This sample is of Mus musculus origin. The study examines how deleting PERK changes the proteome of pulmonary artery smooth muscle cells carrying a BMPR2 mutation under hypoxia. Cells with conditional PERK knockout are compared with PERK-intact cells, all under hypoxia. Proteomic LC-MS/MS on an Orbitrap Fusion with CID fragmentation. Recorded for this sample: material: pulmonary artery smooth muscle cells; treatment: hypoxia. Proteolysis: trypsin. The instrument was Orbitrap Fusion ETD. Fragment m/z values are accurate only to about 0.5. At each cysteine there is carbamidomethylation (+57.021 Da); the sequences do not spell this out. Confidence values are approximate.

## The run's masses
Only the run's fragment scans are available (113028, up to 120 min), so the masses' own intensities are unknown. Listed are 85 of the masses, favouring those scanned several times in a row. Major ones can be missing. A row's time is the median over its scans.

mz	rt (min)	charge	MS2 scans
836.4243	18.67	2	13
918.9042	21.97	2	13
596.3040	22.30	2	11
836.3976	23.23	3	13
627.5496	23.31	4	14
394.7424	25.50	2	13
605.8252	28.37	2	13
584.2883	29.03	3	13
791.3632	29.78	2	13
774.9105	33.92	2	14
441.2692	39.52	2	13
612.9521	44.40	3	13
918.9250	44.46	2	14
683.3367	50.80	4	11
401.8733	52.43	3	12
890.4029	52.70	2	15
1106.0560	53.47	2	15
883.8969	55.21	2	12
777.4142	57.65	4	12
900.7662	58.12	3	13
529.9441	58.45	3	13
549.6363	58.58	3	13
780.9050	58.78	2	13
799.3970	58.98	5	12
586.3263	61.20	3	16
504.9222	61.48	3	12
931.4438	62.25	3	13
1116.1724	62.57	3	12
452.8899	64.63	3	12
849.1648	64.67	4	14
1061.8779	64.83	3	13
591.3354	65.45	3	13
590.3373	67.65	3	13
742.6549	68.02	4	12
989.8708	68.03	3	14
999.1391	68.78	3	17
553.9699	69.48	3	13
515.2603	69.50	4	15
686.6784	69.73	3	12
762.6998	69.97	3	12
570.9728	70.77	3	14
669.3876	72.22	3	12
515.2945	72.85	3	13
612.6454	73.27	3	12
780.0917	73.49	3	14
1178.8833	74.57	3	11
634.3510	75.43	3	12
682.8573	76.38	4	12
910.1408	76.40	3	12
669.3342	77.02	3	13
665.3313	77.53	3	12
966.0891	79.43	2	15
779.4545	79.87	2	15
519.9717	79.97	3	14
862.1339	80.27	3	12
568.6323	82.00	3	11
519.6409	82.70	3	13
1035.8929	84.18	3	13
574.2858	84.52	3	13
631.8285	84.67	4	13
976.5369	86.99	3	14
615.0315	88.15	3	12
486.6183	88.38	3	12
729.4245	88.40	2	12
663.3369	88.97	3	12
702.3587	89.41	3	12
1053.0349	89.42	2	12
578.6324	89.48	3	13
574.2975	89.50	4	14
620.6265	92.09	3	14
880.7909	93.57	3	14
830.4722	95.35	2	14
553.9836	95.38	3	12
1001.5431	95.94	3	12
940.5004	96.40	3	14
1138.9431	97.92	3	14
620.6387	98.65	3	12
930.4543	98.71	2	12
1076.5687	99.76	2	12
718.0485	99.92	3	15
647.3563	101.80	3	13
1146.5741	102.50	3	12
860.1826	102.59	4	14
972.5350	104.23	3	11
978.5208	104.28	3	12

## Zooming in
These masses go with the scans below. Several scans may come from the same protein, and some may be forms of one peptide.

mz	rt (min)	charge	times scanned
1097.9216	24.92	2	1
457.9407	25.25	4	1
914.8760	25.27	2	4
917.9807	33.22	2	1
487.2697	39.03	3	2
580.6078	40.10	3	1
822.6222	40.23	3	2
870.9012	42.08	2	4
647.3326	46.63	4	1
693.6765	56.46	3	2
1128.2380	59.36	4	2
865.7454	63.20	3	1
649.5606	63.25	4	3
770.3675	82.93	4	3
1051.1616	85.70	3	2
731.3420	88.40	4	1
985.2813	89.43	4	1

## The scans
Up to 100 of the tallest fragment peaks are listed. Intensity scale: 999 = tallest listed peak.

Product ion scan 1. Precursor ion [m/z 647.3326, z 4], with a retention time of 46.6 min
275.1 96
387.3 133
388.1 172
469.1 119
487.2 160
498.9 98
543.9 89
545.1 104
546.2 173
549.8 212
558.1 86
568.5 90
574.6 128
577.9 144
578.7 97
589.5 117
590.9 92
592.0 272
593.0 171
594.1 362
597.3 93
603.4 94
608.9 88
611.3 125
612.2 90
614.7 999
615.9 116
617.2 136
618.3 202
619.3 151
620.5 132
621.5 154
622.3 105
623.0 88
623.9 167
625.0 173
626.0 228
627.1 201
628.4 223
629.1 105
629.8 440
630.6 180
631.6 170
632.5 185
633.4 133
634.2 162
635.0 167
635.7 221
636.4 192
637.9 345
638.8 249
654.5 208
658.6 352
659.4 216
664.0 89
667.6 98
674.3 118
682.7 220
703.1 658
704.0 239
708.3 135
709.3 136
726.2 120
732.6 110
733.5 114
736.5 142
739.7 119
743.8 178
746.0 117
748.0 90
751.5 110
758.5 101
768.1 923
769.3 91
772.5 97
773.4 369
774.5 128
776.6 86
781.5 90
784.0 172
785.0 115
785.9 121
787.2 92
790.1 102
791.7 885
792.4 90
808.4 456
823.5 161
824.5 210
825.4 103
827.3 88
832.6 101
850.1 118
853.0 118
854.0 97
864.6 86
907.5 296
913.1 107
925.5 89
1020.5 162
Likeliest peptide: TIHRETGSGGWPNGLTVDYLEKR - 99%
Fragment matches: 791.7 is y21+++ | 703.1 is y12++ | 773.4 is b15-H2O++ | 592.0 is b11++ | 654.5 is y11++ | 823.5 is y6 | 708.3 is y5 | 853.0 is y15++

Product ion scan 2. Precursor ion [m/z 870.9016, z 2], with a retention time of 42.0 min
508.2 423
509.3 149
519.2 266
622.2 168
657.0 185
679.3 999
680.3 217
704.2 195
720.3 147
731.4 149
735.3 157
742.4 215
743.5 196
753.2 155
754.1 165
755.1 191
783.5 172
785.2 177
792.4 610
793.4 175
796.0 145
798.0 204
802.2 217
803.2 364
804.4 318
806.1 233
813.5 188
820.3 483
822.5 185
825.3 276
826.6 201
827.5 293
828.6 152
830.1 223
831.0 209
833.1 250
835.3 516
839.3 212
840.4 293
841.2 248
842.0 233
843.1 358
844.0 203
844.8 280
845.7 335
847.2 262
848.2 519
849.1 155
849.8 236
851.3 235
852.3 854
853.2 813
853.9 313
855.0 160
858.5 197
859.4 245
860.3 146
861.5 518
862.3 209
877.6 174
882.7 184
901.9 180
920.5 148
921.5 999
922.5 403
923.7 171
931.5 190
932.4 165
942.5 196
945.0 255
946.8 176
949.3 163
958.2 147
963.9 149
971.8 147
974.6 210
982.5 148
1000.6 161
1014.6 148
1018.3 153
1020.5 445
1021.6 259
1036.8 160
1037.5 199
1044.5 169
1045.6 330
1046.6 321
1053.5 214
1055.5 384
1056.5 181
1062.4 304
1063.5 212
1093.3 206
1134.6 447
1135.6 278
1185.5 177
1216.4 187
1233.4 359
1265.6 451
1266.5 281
Likeliest peptide: MTN[+0.9840]GAMNVEIGNPTYK - 95%
Fragment matches: 679.3 is y6 | 921.5 is y8 | 792.4 is y7 | 820.3 is b8 | 1265.6 is y11 | 1134.6 is y10 | 1020.5 is y9 | 508.2 is y4 | 922.5 is y8 13C | 1233.4 is b12 | 1062.4 is b10 | 1266.5 is y11 13C | 1135.6 is y10 13C | 1021.6 is y9 13C | 680.3 is y6 13C | 1063.5 is b10 13C | 704.2 is b7-NH3 | 793.4 is y7 13C | 622.2 is y5 | 949.3 is b9 | 509.3 is y4 13C

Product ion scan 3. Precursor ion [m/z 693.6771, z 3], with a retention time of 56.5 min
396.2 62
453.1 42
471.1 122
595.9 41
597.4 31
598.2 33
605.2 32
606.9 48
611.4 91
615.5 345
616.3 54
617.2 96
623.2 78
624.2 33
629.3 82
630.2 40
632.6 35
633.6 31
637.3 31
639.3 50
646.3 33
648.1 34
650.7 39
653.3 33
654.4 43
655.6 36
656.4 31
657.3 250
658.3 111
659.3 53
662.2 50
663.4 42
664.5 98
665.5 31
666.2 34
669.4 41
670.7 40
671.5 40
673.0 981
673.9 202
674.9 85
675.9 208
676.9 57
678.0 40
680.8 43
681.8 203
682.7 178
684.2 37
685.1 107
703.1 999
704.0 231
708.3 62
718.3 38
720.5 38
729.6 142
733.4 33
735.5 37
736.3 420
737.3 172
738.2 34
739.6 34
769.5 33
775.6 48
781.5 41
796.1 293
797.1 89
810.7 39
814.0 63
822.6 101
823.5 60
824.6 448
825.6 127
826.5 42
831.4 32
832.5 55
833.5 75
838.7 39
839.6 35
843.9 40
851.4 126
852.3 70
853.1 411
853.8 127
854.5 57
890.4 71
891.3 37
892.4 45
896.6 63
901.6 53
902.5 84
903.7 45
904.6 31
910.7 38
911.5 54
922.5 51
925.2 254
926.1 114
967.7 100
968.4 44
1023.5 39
Against scan 1, this peptide measures about 507.29 Da lighter. Shared peaks include scan 1's y5, y12++ and y15++.
Likeliest peptide: ETGSGGWPNGLTVDYLEKR - 99%
Fragment matches: 703.1 is y12++ | 824.6 is y14++ or b16++ | 853.1 is y15++ | 796.1 is y13++ | 925.2 is y17++ | 657.3 is b7-H2O | 471.1 is b6-H2O | 658.3 is b7-H2O 13C | 617.2 is y17+++ | 629.3 is b13++ | 708.3 is y5 | 922.5 is y7 | 1023.5 is y8

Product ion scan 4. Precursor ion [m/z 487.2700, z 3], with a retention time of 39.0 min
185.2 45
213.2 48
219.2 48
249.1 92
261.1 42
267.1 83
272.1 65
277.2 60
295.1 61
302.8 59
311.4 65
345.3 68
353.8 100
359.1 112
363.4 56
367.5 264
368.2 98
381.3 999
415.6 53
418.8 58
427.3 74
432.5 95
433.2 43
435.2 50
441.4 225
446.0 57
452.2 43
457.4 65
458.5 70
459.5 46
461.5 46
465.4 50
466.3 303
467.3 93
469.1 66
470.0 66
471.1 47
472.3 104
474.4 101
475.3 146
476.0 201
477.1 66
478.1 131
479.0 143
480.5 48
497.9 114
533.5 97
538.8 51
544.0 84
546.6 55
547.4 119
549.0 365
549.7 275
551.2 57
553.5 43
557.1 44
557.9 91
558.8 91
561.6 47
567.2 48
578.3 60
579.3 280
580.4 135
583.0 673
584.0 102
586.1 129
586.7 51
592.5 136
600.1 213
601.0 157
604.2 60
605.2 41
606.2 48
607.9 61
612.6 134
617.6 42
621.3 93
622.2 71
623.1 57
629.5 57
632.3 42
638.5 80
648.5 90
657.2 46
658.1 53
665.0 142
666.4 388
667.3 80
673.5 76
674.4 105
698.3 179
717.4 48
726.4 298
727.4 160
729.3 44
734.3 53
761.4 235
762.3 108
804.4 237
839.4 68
Likeliest peptide: KPEHELFLVYGK - 99%
Fragment matches: 666.4 is y11++ | 466.3 is y4 | 726.4 is y6 | 579.3 is y5 | 441.4 is b7++ | 727.4 is y6 13C | 475.3 is b4-NH3 | 580.4 is y5 13C | 547.4 is b9++ | 497.9 is b8++ | 467.3 is y4 13C | 621.3 is b5 | 734.3 is b6

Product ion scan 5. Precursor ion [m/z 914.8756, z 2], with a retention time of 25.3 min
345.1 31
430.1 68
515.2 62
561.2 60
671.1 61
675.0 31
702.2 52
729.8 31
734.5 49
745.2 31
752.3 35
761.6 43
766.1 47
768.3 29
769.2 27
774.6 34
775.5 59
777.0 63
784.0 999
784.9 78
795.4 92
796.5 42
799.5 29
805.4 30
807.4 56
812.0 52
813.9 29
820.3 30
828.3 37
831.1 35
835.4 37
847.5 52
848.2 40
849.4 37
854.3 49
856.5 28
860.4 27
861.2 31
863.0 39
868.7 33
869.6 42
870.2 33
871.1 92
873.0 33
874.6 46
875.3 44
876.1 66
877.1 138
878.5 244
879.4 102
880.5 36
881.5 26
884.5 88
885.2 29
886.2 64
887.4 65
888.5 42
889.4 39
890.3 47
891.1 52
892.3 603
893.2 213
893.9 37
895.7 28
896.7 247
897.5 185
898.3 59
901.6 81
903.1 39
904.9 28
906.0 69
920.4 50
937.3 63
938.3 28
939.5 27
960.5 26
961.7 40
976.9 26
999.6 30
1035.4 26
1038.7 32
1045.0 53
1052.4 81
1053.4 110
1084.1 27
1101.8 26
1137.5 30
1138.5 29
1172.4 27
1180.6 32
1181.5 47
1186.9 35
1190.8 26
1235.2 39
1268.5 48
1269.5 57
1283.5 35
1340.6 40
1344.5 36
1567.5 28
Likeliest peptide: MMPECQCPPHMTGPR - 99%
Fragment matches: 784.0 is y13++ | 892.3 is y8 | 893.2 is y8 13C | 795.4 is y7 | 1052.4 is y9 | 430.1 is y4 | 937.3 is b7 | 561.2 is y5 | 1268.5 is b10 | 796.5 is y7 13C | 1340.6 is y11 | 938.3 is b7 13C | 1035.4 is y9-NH3

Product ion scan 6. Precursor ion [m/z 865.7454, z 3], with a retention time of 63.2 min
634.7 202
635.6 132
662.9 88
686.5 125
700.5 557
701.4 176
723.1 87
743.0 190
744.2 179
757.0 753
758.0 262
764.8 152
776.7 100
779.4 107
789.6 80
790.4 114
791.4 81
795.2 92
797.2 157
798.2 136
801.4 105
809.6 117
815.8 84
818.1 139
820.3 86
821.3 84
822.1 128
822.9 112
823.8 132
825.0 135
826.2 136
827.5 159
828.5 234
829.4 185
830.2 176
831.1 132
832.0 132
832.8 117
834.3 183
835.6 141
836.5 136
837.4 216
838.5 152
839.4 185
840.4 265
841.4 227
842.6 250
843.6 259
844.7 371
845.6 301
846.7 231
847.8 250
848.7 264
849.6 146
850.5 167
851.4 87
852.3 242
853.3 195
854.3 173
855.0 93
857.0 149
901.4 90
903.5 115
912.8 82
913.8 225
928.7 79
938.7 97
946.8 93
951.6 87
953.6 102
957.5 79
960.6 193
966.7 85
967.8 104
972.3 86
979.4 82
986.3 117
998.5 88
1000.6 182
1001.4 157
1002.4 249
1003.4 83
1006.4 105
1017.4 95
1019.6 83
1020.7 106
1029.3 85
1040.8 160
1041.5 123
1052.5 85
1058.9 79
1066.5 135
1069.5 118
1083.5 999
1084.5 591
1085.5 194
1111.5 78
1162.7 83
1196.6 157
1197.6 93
Likeliest peptide: GMDMGAKVPDEHMIPIENLMNPR - 99%
Fragment matches: 1083.5 is y9 | 757.0 is b14++ | 1084.5 is y9 13C | 700.5 is b13++ | 1002.4 is b10 | 1196.6 is y10 | 903.5 is y15++ | 790.4 is b8 | 1197.6 is y10 13C | 1003.4 is b10 13C | 1162.7 is b21++

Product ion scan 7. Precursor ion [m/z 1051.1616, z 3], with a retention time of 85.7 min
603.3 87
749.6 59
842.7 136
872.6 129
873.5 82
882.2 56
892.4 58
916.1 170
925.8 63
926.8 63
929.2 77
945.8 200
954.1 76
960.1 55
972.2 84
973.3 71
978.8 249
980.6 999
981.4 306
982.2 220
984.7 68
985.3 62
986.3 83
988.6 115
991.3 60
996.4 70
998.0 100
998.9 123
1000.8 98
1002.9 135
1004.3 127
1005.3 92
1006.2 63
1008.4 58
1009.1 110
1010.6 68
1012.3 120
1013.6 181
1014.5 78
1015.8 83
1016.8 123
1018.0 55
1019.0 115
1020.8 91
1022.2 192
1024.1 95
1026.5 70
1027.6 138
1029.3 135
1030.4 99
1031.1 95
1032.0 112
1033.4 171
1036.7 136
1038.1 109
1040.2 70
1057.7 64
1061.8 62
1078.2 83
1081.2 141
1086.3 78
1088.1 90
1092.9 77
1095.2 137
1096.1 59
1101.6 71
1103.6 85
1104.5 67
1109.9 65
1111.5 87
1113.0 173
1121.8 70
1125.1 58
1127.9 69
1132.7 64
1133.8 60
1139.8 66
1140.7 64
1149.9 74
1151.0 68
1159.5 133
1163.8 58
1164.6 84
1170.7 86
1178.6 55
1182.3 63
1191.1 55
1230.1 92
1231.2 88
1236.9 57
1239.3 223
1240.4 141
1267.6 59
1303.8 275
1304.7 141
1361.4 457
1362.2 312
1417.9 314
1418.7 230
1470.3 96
Likeliest peptide: AFVLDECQNLMFWTNWNELHPSIMR - 99%
Fragment matches: 1361.4 is y21++ | 1417.9 is y22++ | 1303.8 is y20++ | 1239.3 is y19++ | 916.1 is y14++ | 1095.2 is y17++ | 842.7 is y13++ | 1038.1 is y16++ | 603.3 is y5 | 749.6 is y12++

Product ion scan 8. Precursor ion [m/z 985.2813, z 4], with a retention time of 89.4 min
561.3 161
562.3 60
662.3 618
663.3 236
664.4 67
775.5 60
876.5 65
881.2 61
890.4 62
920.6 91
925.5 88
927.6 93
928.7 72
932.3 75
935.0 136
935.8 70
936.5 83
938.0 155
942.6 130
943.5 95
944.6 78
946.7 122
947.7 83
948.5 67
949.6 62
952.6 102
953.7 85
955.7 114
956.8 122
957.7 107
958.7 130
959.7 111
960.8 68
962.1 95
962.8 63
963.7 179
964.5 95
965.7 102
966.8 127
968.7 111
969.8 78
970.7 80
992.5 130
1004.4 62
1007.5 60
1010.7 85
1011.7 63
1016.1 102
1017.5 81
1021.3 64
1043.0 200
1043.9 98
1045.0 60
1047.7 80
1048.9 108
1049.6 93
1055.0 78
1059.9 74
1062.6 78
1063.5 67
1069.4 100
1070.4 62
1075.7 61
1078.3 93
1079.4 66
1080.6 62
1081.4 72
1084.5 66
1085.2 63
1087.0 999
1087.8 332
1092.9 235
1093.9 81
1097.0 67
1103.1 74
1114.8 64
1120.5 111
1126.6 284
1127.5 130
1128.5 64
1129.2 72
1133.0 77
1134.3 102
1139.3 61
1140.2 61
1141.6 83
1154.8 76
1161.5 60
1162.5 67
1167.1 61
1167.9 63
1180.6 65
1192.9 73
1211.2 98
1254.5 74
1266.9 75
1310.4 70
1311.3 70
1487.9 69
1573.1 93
Likeliest peptide: NEPVDRPPVLLIANSQNILATYLSGAQVSTITPTSTR picked at isotope +1 - 65%; N[+0.9840]EPVDRPPVLLIANSQNILATYLSGAQVSTITPTSTR - 5%; NEPVDRPPVLLIAN[+0.9840]SQNILATYLSGAQVSTITPTSTR - 5%
Fragment matches, assuming the first: 662.3 is y6 | 663.3 is y6 13C | 1043.0 is b19++ | 963.7 is y9 | 561.3 is y5 | 964.5 is y9 13C | 1078.3 is b20++ | 927.6 is y18++ | 1062.6 is y10 | 1266.9 is b23++ | 1310.4 is b24++ | 1487.9 is b28++ | 876.5 is y8 | 1004.4 is b9 | 562.3 is y5 13C | 775.5 is y7

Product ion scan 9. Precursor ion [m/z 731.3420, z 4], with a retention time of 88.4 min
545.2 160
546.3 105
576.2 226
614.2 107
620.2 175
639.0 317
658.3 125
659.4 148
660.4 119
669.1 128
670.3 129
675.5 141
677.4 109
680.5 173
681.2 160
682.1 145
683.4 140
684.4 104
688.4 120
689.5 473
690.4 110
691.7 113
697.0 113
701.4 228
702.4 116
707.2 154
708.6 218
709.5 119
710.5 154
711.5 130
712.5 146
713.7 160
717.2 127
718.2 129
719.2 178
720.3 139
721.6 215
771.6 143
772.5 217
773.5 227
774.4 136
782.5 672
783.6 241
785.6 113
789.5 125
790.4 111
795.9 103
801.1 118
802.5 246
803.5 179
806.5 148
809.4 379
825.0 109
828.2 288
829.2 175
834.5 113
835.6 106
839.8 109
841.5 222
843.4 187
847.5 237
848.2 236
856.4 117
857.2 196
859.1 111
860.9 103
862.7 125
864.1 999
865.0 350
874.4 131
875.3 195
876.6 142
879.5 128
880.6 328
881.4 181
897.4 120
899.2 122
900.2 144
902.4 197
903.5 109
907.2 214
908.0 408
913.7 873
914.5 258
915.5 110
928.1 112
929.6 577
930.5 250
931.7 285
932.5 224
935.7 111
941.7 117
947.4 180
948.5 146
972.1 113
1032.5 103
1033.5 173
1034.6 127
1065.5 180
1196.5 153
Likeliest peptide: AIVVDPLNGWMYWTDWEEDPKDSR - 99%
Fragment matches: 864.1 is y13++ | 913.7 is y22+++ | 782.5 is y12++ | 929.6 is y14++ | 689.5 is y11++ | 809.4 is y19+++ | 880.6 is y21+++ | 639.0 is y10++ | 708.6 is b7 | 1065.5 is b10 | 1196.5 is b11 | 879.5 is b9 | 709.5 is b7 13C

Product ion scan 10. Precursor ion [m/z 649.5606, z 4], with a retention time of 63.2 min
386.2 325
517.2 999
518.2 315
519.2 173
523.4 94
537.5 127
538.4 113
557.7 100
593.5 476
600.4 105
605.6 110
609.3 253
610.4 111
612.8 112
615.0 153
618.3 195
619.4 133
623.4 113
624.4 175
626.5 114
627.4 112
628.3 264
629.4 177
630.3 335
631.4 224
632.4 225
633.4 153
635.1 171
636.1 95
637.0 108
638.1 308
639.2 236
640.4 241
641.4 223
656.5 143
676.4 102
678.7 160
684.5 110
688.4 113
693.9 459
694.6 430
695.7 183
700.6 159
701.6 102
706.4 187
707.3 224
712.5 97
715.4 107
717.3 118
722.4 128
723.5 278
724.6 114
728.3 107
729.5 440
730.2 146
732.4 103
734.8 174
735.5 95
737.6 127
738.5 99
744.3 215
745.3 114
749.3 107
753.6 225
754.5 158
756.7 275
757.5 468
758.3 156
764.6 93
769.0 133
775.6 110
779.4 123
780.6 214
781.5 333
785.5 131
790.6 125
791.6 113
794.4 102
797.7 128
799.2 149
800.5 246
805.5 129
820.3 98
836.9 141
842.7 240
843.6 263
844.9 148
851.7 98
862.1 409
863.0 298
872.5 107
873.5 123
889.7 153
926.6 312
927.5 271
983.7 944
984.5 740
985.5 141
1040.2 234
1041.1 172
Likeliest peptide: GMDMGAKVPDEHMIPIENLMNPR - 99%
Fragment matches: 517.2 is y4 | 983.7 is b18++ | 693.9 is b19+++ | 862.1 is b16++ | 630.3 is y5 | 386.2 is y3 | 518.2 is y4 13C | 926.6 is b17++ | 1040.2 is b19++ | 744.3 is y6 | 805.5 is b15++ | 873.5 is y7 | 745.3 is y6 13C

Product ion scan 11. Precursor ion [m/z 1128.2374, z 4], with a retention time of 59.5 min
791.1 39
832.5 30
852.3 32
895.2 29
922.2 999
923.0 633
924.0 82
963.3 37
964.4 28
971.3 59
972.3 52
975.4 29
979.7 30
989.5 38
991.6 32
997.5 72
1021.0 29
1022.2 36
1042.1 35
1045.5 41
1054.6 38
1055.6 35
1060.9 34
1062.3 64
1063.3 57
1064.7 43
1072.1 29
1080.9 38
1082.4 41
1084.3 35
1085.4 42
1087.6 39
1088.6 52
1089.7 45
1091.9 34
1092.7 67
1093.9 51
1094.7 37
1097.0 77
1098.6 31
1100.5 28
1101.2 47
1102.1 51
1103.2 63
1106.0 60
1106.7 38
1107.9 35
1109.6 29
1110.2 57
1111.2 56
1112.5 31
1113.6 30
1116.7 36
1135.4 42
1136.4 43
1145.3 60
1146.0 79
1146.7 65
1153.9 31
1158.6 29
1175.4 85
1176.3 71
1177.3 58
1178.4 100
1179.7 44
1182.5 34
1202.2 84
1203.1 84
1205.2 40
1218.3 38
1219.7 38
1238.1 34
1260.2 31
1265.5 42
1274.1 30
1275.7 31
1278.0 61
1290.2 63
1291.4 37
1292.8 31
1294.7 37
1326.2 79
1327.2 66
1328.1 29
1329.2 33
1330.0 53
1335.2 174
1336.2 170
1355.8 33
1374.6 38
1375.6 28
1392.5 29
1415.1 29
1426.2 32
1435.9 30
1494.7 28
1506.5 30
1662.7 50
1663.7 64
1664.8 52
Likeliest peptide: QCACAEDQVLDTDGVTCLANPSYVPPPQCQPGEFACANNR - 90%
Fragment matches: 922.2 is y16++ | 1175.4 is b10 | 1202.2 is y21++ | 1176.3 is b10 13C | 1062.3 is b9 | 1663.7 is b15 13C | 1662.7 is b15 | 1135.4 is y10 | 963.3 is b8 | 852.3 is y7 | 1506.5 is b13

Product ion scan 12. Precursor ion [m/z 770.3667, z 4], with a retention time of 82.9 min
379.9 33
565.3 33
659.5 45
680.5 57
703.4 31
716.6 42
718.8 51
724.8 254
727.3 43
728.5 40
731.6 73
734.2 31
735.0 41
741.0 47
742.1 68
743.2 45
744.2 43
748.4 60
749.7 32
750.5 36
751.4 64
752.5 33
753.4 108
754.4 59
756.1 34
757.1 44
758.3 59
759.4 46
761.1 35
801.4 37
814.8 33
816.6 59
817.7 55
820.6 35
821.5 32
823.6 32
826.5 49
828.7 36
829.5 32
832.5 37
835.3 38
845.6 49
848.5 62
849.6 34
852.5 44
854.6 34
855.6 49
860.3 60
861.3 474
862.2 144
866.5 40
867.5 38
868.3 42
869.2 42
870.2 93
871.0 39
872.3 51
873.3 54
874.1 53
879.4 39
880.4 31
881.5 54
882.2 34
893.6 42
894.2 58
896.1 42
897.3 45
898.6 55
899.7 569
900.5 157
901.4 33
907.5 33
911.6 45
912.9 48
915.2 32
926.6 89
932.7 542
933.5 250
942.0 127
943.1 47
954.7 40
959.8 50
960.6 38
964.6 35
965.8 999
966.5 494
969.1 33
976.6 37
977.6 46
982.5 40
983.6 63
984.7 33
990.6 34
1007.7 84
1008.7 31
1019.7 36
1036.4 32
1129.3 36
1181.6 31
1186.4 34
Compared with scan 9, the neutral mass is about 156.10 Da heavier. The peaks in common include that scan's b9. Shifted by that mass, divided by the ion's charge: scan 9's y13++ to 942.0 (y14++ here), y14++ to 1007.7 (y15++ here), y19+++ to 861.3 (y20+++ here), y21+++ to 932.7 (y22+++ here).
Likeliest peptide: AIVVDPLNGWMYWTDWEEDPKDSRR - 99%
Fragment matches: 965.8 is y23+++ or b16-H2O++ | 899.7 is y21+++ | 932.7 is y22+++ | 861.3 is y20+++ | 942.0 is y14++ | 753.4 is y17+++ | 926.6 is y22-H2O+++ | 1007.7 is y15++ | 879.4 is b9

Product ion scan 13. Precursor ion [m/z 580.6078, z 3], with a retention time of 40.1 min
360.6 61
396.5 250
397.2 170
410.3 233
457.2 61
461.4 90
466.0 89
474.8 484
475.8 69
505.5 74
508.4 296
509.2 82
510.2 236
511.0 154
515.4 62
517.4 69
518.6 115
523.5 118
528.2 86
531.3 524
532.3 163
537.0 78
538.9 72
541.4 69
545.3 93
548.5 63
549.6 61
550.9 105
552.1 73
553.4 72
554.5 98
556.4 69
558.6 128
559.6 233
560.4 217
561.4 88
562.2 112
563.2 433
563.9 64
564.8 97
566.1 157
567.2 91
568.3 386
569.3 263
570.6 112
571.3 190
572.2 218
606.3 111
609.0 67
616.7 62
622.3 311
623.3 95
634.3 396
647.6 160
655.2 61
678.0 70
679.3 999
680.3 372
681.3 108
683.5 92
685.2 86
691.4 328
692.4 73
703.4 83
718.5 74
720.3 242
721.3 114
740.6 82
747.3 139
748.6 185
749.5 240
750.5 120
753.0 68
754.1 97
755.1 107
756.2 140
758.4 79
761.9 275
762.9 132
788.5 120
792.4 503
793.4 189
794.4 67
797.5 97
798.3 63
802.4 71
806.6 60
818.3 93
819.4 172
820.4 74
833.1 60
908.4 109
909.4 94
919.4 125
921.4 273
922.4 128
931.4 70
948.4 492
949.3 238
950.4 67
Against scan 2, this peptide measures about 0.99 Da lighter. Shared peaks include that scan's y4, y5, y6, y7 and y8.
Likeliest peptide: MTNGAMNVEIGNPTYK - 99%
Fragment matches: 679.3 is y6 | 531.3 is b10++ | 792.4 is y7 | 948.4 is b9 | 474.8 is b9++ | 568.3 is y10++ | 680.3 is y6 13C | 622.3 is y5 | 508.4 is y4 | 921.4 is y8 | 720.3 is b7 | 949.3 is b9 13C | 410.3 is b8++ | 793.4 is y7 13C | 819.4 is b8 | 922.4 is y8 13C | 721.3 is b7 13C | 797.5 is b15++ | 623.3 is y5 13C | 461.4 is y8++ | 509.2 is y4 13C | 820.4 is b8 13C | 931.4 is b9-NH3 | 457.2 is b5-H2O

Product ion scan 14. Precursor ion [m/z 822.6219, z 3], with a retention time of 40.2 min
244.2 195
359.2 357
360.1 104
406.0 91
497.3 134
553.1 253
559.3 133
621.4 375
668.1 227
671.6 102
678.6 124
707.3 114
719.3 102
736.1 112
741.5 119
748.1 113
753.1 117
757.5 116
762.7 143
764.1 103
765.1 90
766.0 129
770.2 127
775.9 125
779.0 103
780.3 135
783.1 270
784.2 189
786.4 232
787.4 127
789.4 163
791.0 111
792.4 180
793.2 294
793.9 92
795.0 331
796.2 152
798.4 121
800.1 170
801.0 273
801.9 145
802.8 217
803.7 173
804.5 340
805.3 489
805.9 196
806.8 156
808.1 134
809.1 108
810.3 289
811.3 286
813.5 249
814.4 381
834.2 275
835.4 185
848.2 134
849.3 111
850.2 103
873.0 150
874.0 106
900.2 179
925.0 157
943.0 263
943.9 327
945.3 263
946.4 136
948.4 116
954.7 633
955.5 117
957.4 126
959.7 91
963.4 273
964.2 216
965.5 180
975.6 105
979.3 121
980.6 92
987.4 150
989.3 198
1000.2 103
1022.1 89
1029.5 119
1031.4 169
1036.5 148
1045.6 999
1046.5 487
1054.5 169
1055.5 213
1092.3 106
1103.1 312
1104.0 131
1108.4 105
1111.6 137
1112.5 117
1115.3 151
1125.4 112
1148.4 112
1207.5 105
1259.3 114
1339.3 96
Likeliest peptide: CNMFDDCGDGSDEEDCSIDPK - 99%
Fragment matches: 1045.6 is b18-H2O++ | 954.7 is b16++ | 621.4 is b11-H2O++ | 359.2 is y3 | 1103.1 is b19-H2O++ | 834.2 is y7 | 963.4 is y8 | 783.1 is b6 | 945.3 is y8-H2O or b16-H2O++ | 553.1 is b4 | 668.1 is b5 | 964.2 is y8 13C | 244.2 is y2 | 835.4 is y7 13C | 1054.5 is b18++ | 1115.3 is b9 | 559.3 is y5 | 957.4 is y17++ | 1259.3 is b11 | 1092.3 is y9 | 1207.5 is y10 | 360.1 is y3 13C | 1000.2 is b8 | 719.3 is y6 | 406.0 is b3

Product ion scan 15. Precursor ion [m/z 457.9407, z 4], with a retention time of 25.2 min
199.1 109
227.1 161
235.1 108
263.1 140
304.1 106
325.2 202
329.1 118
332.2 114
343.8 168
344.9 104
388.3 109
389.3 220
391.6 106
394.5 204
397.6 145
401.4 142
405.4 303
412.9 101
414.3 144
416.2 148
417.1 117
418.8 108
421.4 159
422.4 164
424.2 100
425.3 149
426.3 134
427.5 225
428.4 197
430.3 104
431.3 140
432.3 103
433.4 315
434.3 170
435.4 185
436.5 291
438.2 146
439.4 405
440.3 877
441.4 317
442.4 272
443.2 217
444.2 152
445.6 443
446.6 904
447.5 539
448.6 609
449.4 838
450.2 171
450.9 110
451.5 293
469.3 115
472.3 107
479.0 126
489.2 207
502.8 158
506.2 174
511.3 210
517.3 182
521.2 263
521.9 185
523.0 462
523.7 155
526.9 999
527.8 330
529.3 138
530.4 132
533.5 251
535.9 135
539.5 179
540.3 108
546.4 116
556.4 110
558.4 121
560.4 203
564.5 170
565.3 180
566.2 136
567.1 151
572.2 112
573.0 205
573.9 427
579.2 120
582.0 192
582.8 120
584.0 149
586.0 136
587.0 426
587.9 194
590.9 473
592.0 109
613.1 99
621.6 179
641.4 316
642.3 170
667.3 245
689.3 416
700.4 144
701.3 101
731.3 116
Likeliest peptide: MMPECQCPPHMTGPR - 95%
Fragment matches: 526.9 is y9++ | 446.6 is y8++ | 590.9 is y10++ | 523.0 is y13+++ | 489.2 is b4 | 700.4 is b11++ | 263.1 is b2 | 329.1 is y3 | 469.3 is b7++ | 430.3 is y4

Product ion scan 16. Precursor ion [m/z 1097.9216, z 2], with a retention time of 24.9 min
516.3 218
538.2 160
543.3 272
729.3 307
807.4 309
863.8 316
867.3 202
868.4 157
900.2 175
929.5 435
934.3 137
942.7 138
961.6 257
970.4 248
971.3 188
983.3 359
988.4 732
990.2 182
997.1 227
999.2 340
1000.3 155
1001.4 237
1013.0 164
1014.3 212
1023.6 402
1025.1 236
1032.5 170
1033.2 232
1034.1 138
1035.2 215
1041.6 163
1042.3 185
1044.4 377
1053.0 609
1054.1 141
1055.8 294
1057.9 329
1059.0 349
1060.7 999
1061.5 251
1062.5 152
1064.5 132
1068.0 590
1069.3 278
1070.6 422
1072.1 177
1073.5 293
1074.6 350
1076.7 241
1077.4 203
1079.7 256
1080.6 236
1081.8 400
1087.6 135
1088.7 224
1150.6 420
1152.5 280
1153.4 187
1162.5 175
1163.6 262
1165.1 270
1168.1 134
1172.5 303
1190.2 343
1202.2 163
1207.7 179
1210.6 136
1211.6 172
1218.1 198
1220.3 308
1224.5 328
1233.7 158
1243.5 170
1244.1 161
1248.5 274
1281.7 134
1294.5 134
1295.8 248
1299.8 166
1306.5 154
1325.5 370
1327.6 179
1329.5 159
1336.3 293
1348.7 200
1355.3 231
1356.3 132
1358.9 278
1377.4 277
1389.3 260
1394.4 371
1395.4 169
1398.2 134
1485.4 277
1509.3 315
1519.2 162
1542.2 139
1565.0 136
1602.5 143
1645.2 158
Likeliest peptide: LCNGIQDCMDGSDEGAHCR - 90%
Fragment matches: 988.4 is y9 | 1394.4 is y12 | 1509.3 is y13 | 729.3 is y6 | 543.3 is y4 | 961.6 is y17++ or b8 | 1395.4 is y12 13C | 1041.6 is y18++

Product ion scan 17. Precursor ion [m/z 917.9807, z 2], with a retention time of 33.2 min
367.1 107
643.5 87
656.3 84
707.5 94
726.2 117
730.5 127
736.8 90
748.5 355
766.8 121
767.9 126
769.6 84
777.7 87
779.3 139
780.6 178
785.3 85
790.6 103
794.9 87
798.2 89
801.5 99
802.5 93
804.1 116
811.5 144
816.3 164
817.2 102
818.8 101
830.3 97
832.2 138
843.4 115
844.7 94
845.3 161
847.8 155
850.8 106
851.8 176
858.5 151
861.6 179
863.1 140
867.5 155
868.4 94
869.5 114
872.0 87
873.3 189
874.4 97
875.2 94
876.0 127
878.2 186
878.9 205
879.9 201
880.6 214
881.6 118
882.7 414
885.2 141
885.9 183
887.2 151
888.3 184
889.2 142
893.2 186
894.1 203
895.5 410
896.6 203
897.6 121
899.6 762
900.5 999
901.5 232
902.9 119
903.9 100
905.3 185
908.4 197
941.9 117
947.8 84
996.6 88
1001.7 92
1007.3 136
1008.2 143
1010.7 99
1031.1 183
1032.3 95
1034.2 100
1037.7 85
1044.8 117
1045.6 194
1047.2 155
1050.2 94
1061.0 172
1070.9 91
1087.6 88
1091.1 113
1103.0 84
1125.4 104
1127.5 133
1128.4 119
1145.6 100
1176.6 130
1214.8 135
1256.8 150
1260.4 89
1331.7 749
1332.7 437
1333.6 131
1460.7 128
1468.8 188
Likeliest peptide: SCKKPEHELFLVYGK - 90%
Fragment matches: 1331.7 is y11 | 1332.7 is y11 13C | 1468.8 is b12 | 867.5 is b7 | 730.5 is b6 or y12++ | 367.1 is y3 | 868.4 is b7 13C | 996.6 is b8

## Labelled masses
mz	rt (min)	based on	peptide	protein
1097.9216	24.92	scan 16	LCNGIQDCMDGSDEGAHCR	Lrp1
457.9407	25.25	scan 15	MMPECQCPPHMTGPR	Lrp1
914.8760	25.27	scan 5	MMPECQCPPHMTGPR	Lrp1
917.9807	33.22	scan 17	SCKKPEHELFLVYGK	Lrp1
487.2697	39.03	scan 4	KPEHELFLVYGK	Lrp1
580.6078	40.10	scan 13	MTNGAMNVEIGNPTYK	Lrp1
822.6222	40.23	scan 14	CNMFDDCGDGSDEEDCSIDPK	Lrp1
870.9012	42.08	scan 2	MTN[+0.9840]GAMNVEIGNPTYK	Lrp1
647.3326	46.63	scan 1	TIHRETGSGGWPNGLTVDYLEKR	Lrp1
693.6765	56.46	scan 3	ETGSGGWPNGLTVDYLEKR	Lrp1
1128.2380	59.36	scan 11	QCACAEDQVLDTDGVTCLANPSYVPPPQCQPGEFACANNR	Lrp1
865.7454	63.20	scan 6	GMDMGAKVPDEHMIPIENLMNPR	Lrp1
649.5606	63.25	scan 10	GMDMGAKVPDEHMIPIENLMNPR	Lrp1
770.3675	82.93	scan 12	AIVVDPLNGWMYWTDWEEDPKDSRR	Lrp1
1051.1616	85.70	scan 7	AFVLDECQNLMFWTNWNELHPSIMR	Lrp1
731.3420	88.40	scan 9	AIVVDPLNGWMYWTDWEEDPKDSR	Lrp1
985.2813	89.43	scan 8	NEPVDRPPVLLIANSQNILATYLSGAQVSTITPTSTR picked at isotope +1 (uncertain)	Lrp1, if the peptide is right

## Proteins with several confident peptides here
- Scans 1, 2, 3, 4, 5, 6, 7, 9, 10, 11, 12, 13, 14, 15, 16 and 17: 13 peptides of Prolow-density lipoprotein receptor-related protein 1 (Lrp1, Q91ZX7). These scans cover residues 92-110, 519-533, 541-563, 653-677, 827-866, 1426-1448, 2337-2361, 3762-3782, 4394-4408 and 4460-4475 of its 4545 residues. Scan 8 may belong here too.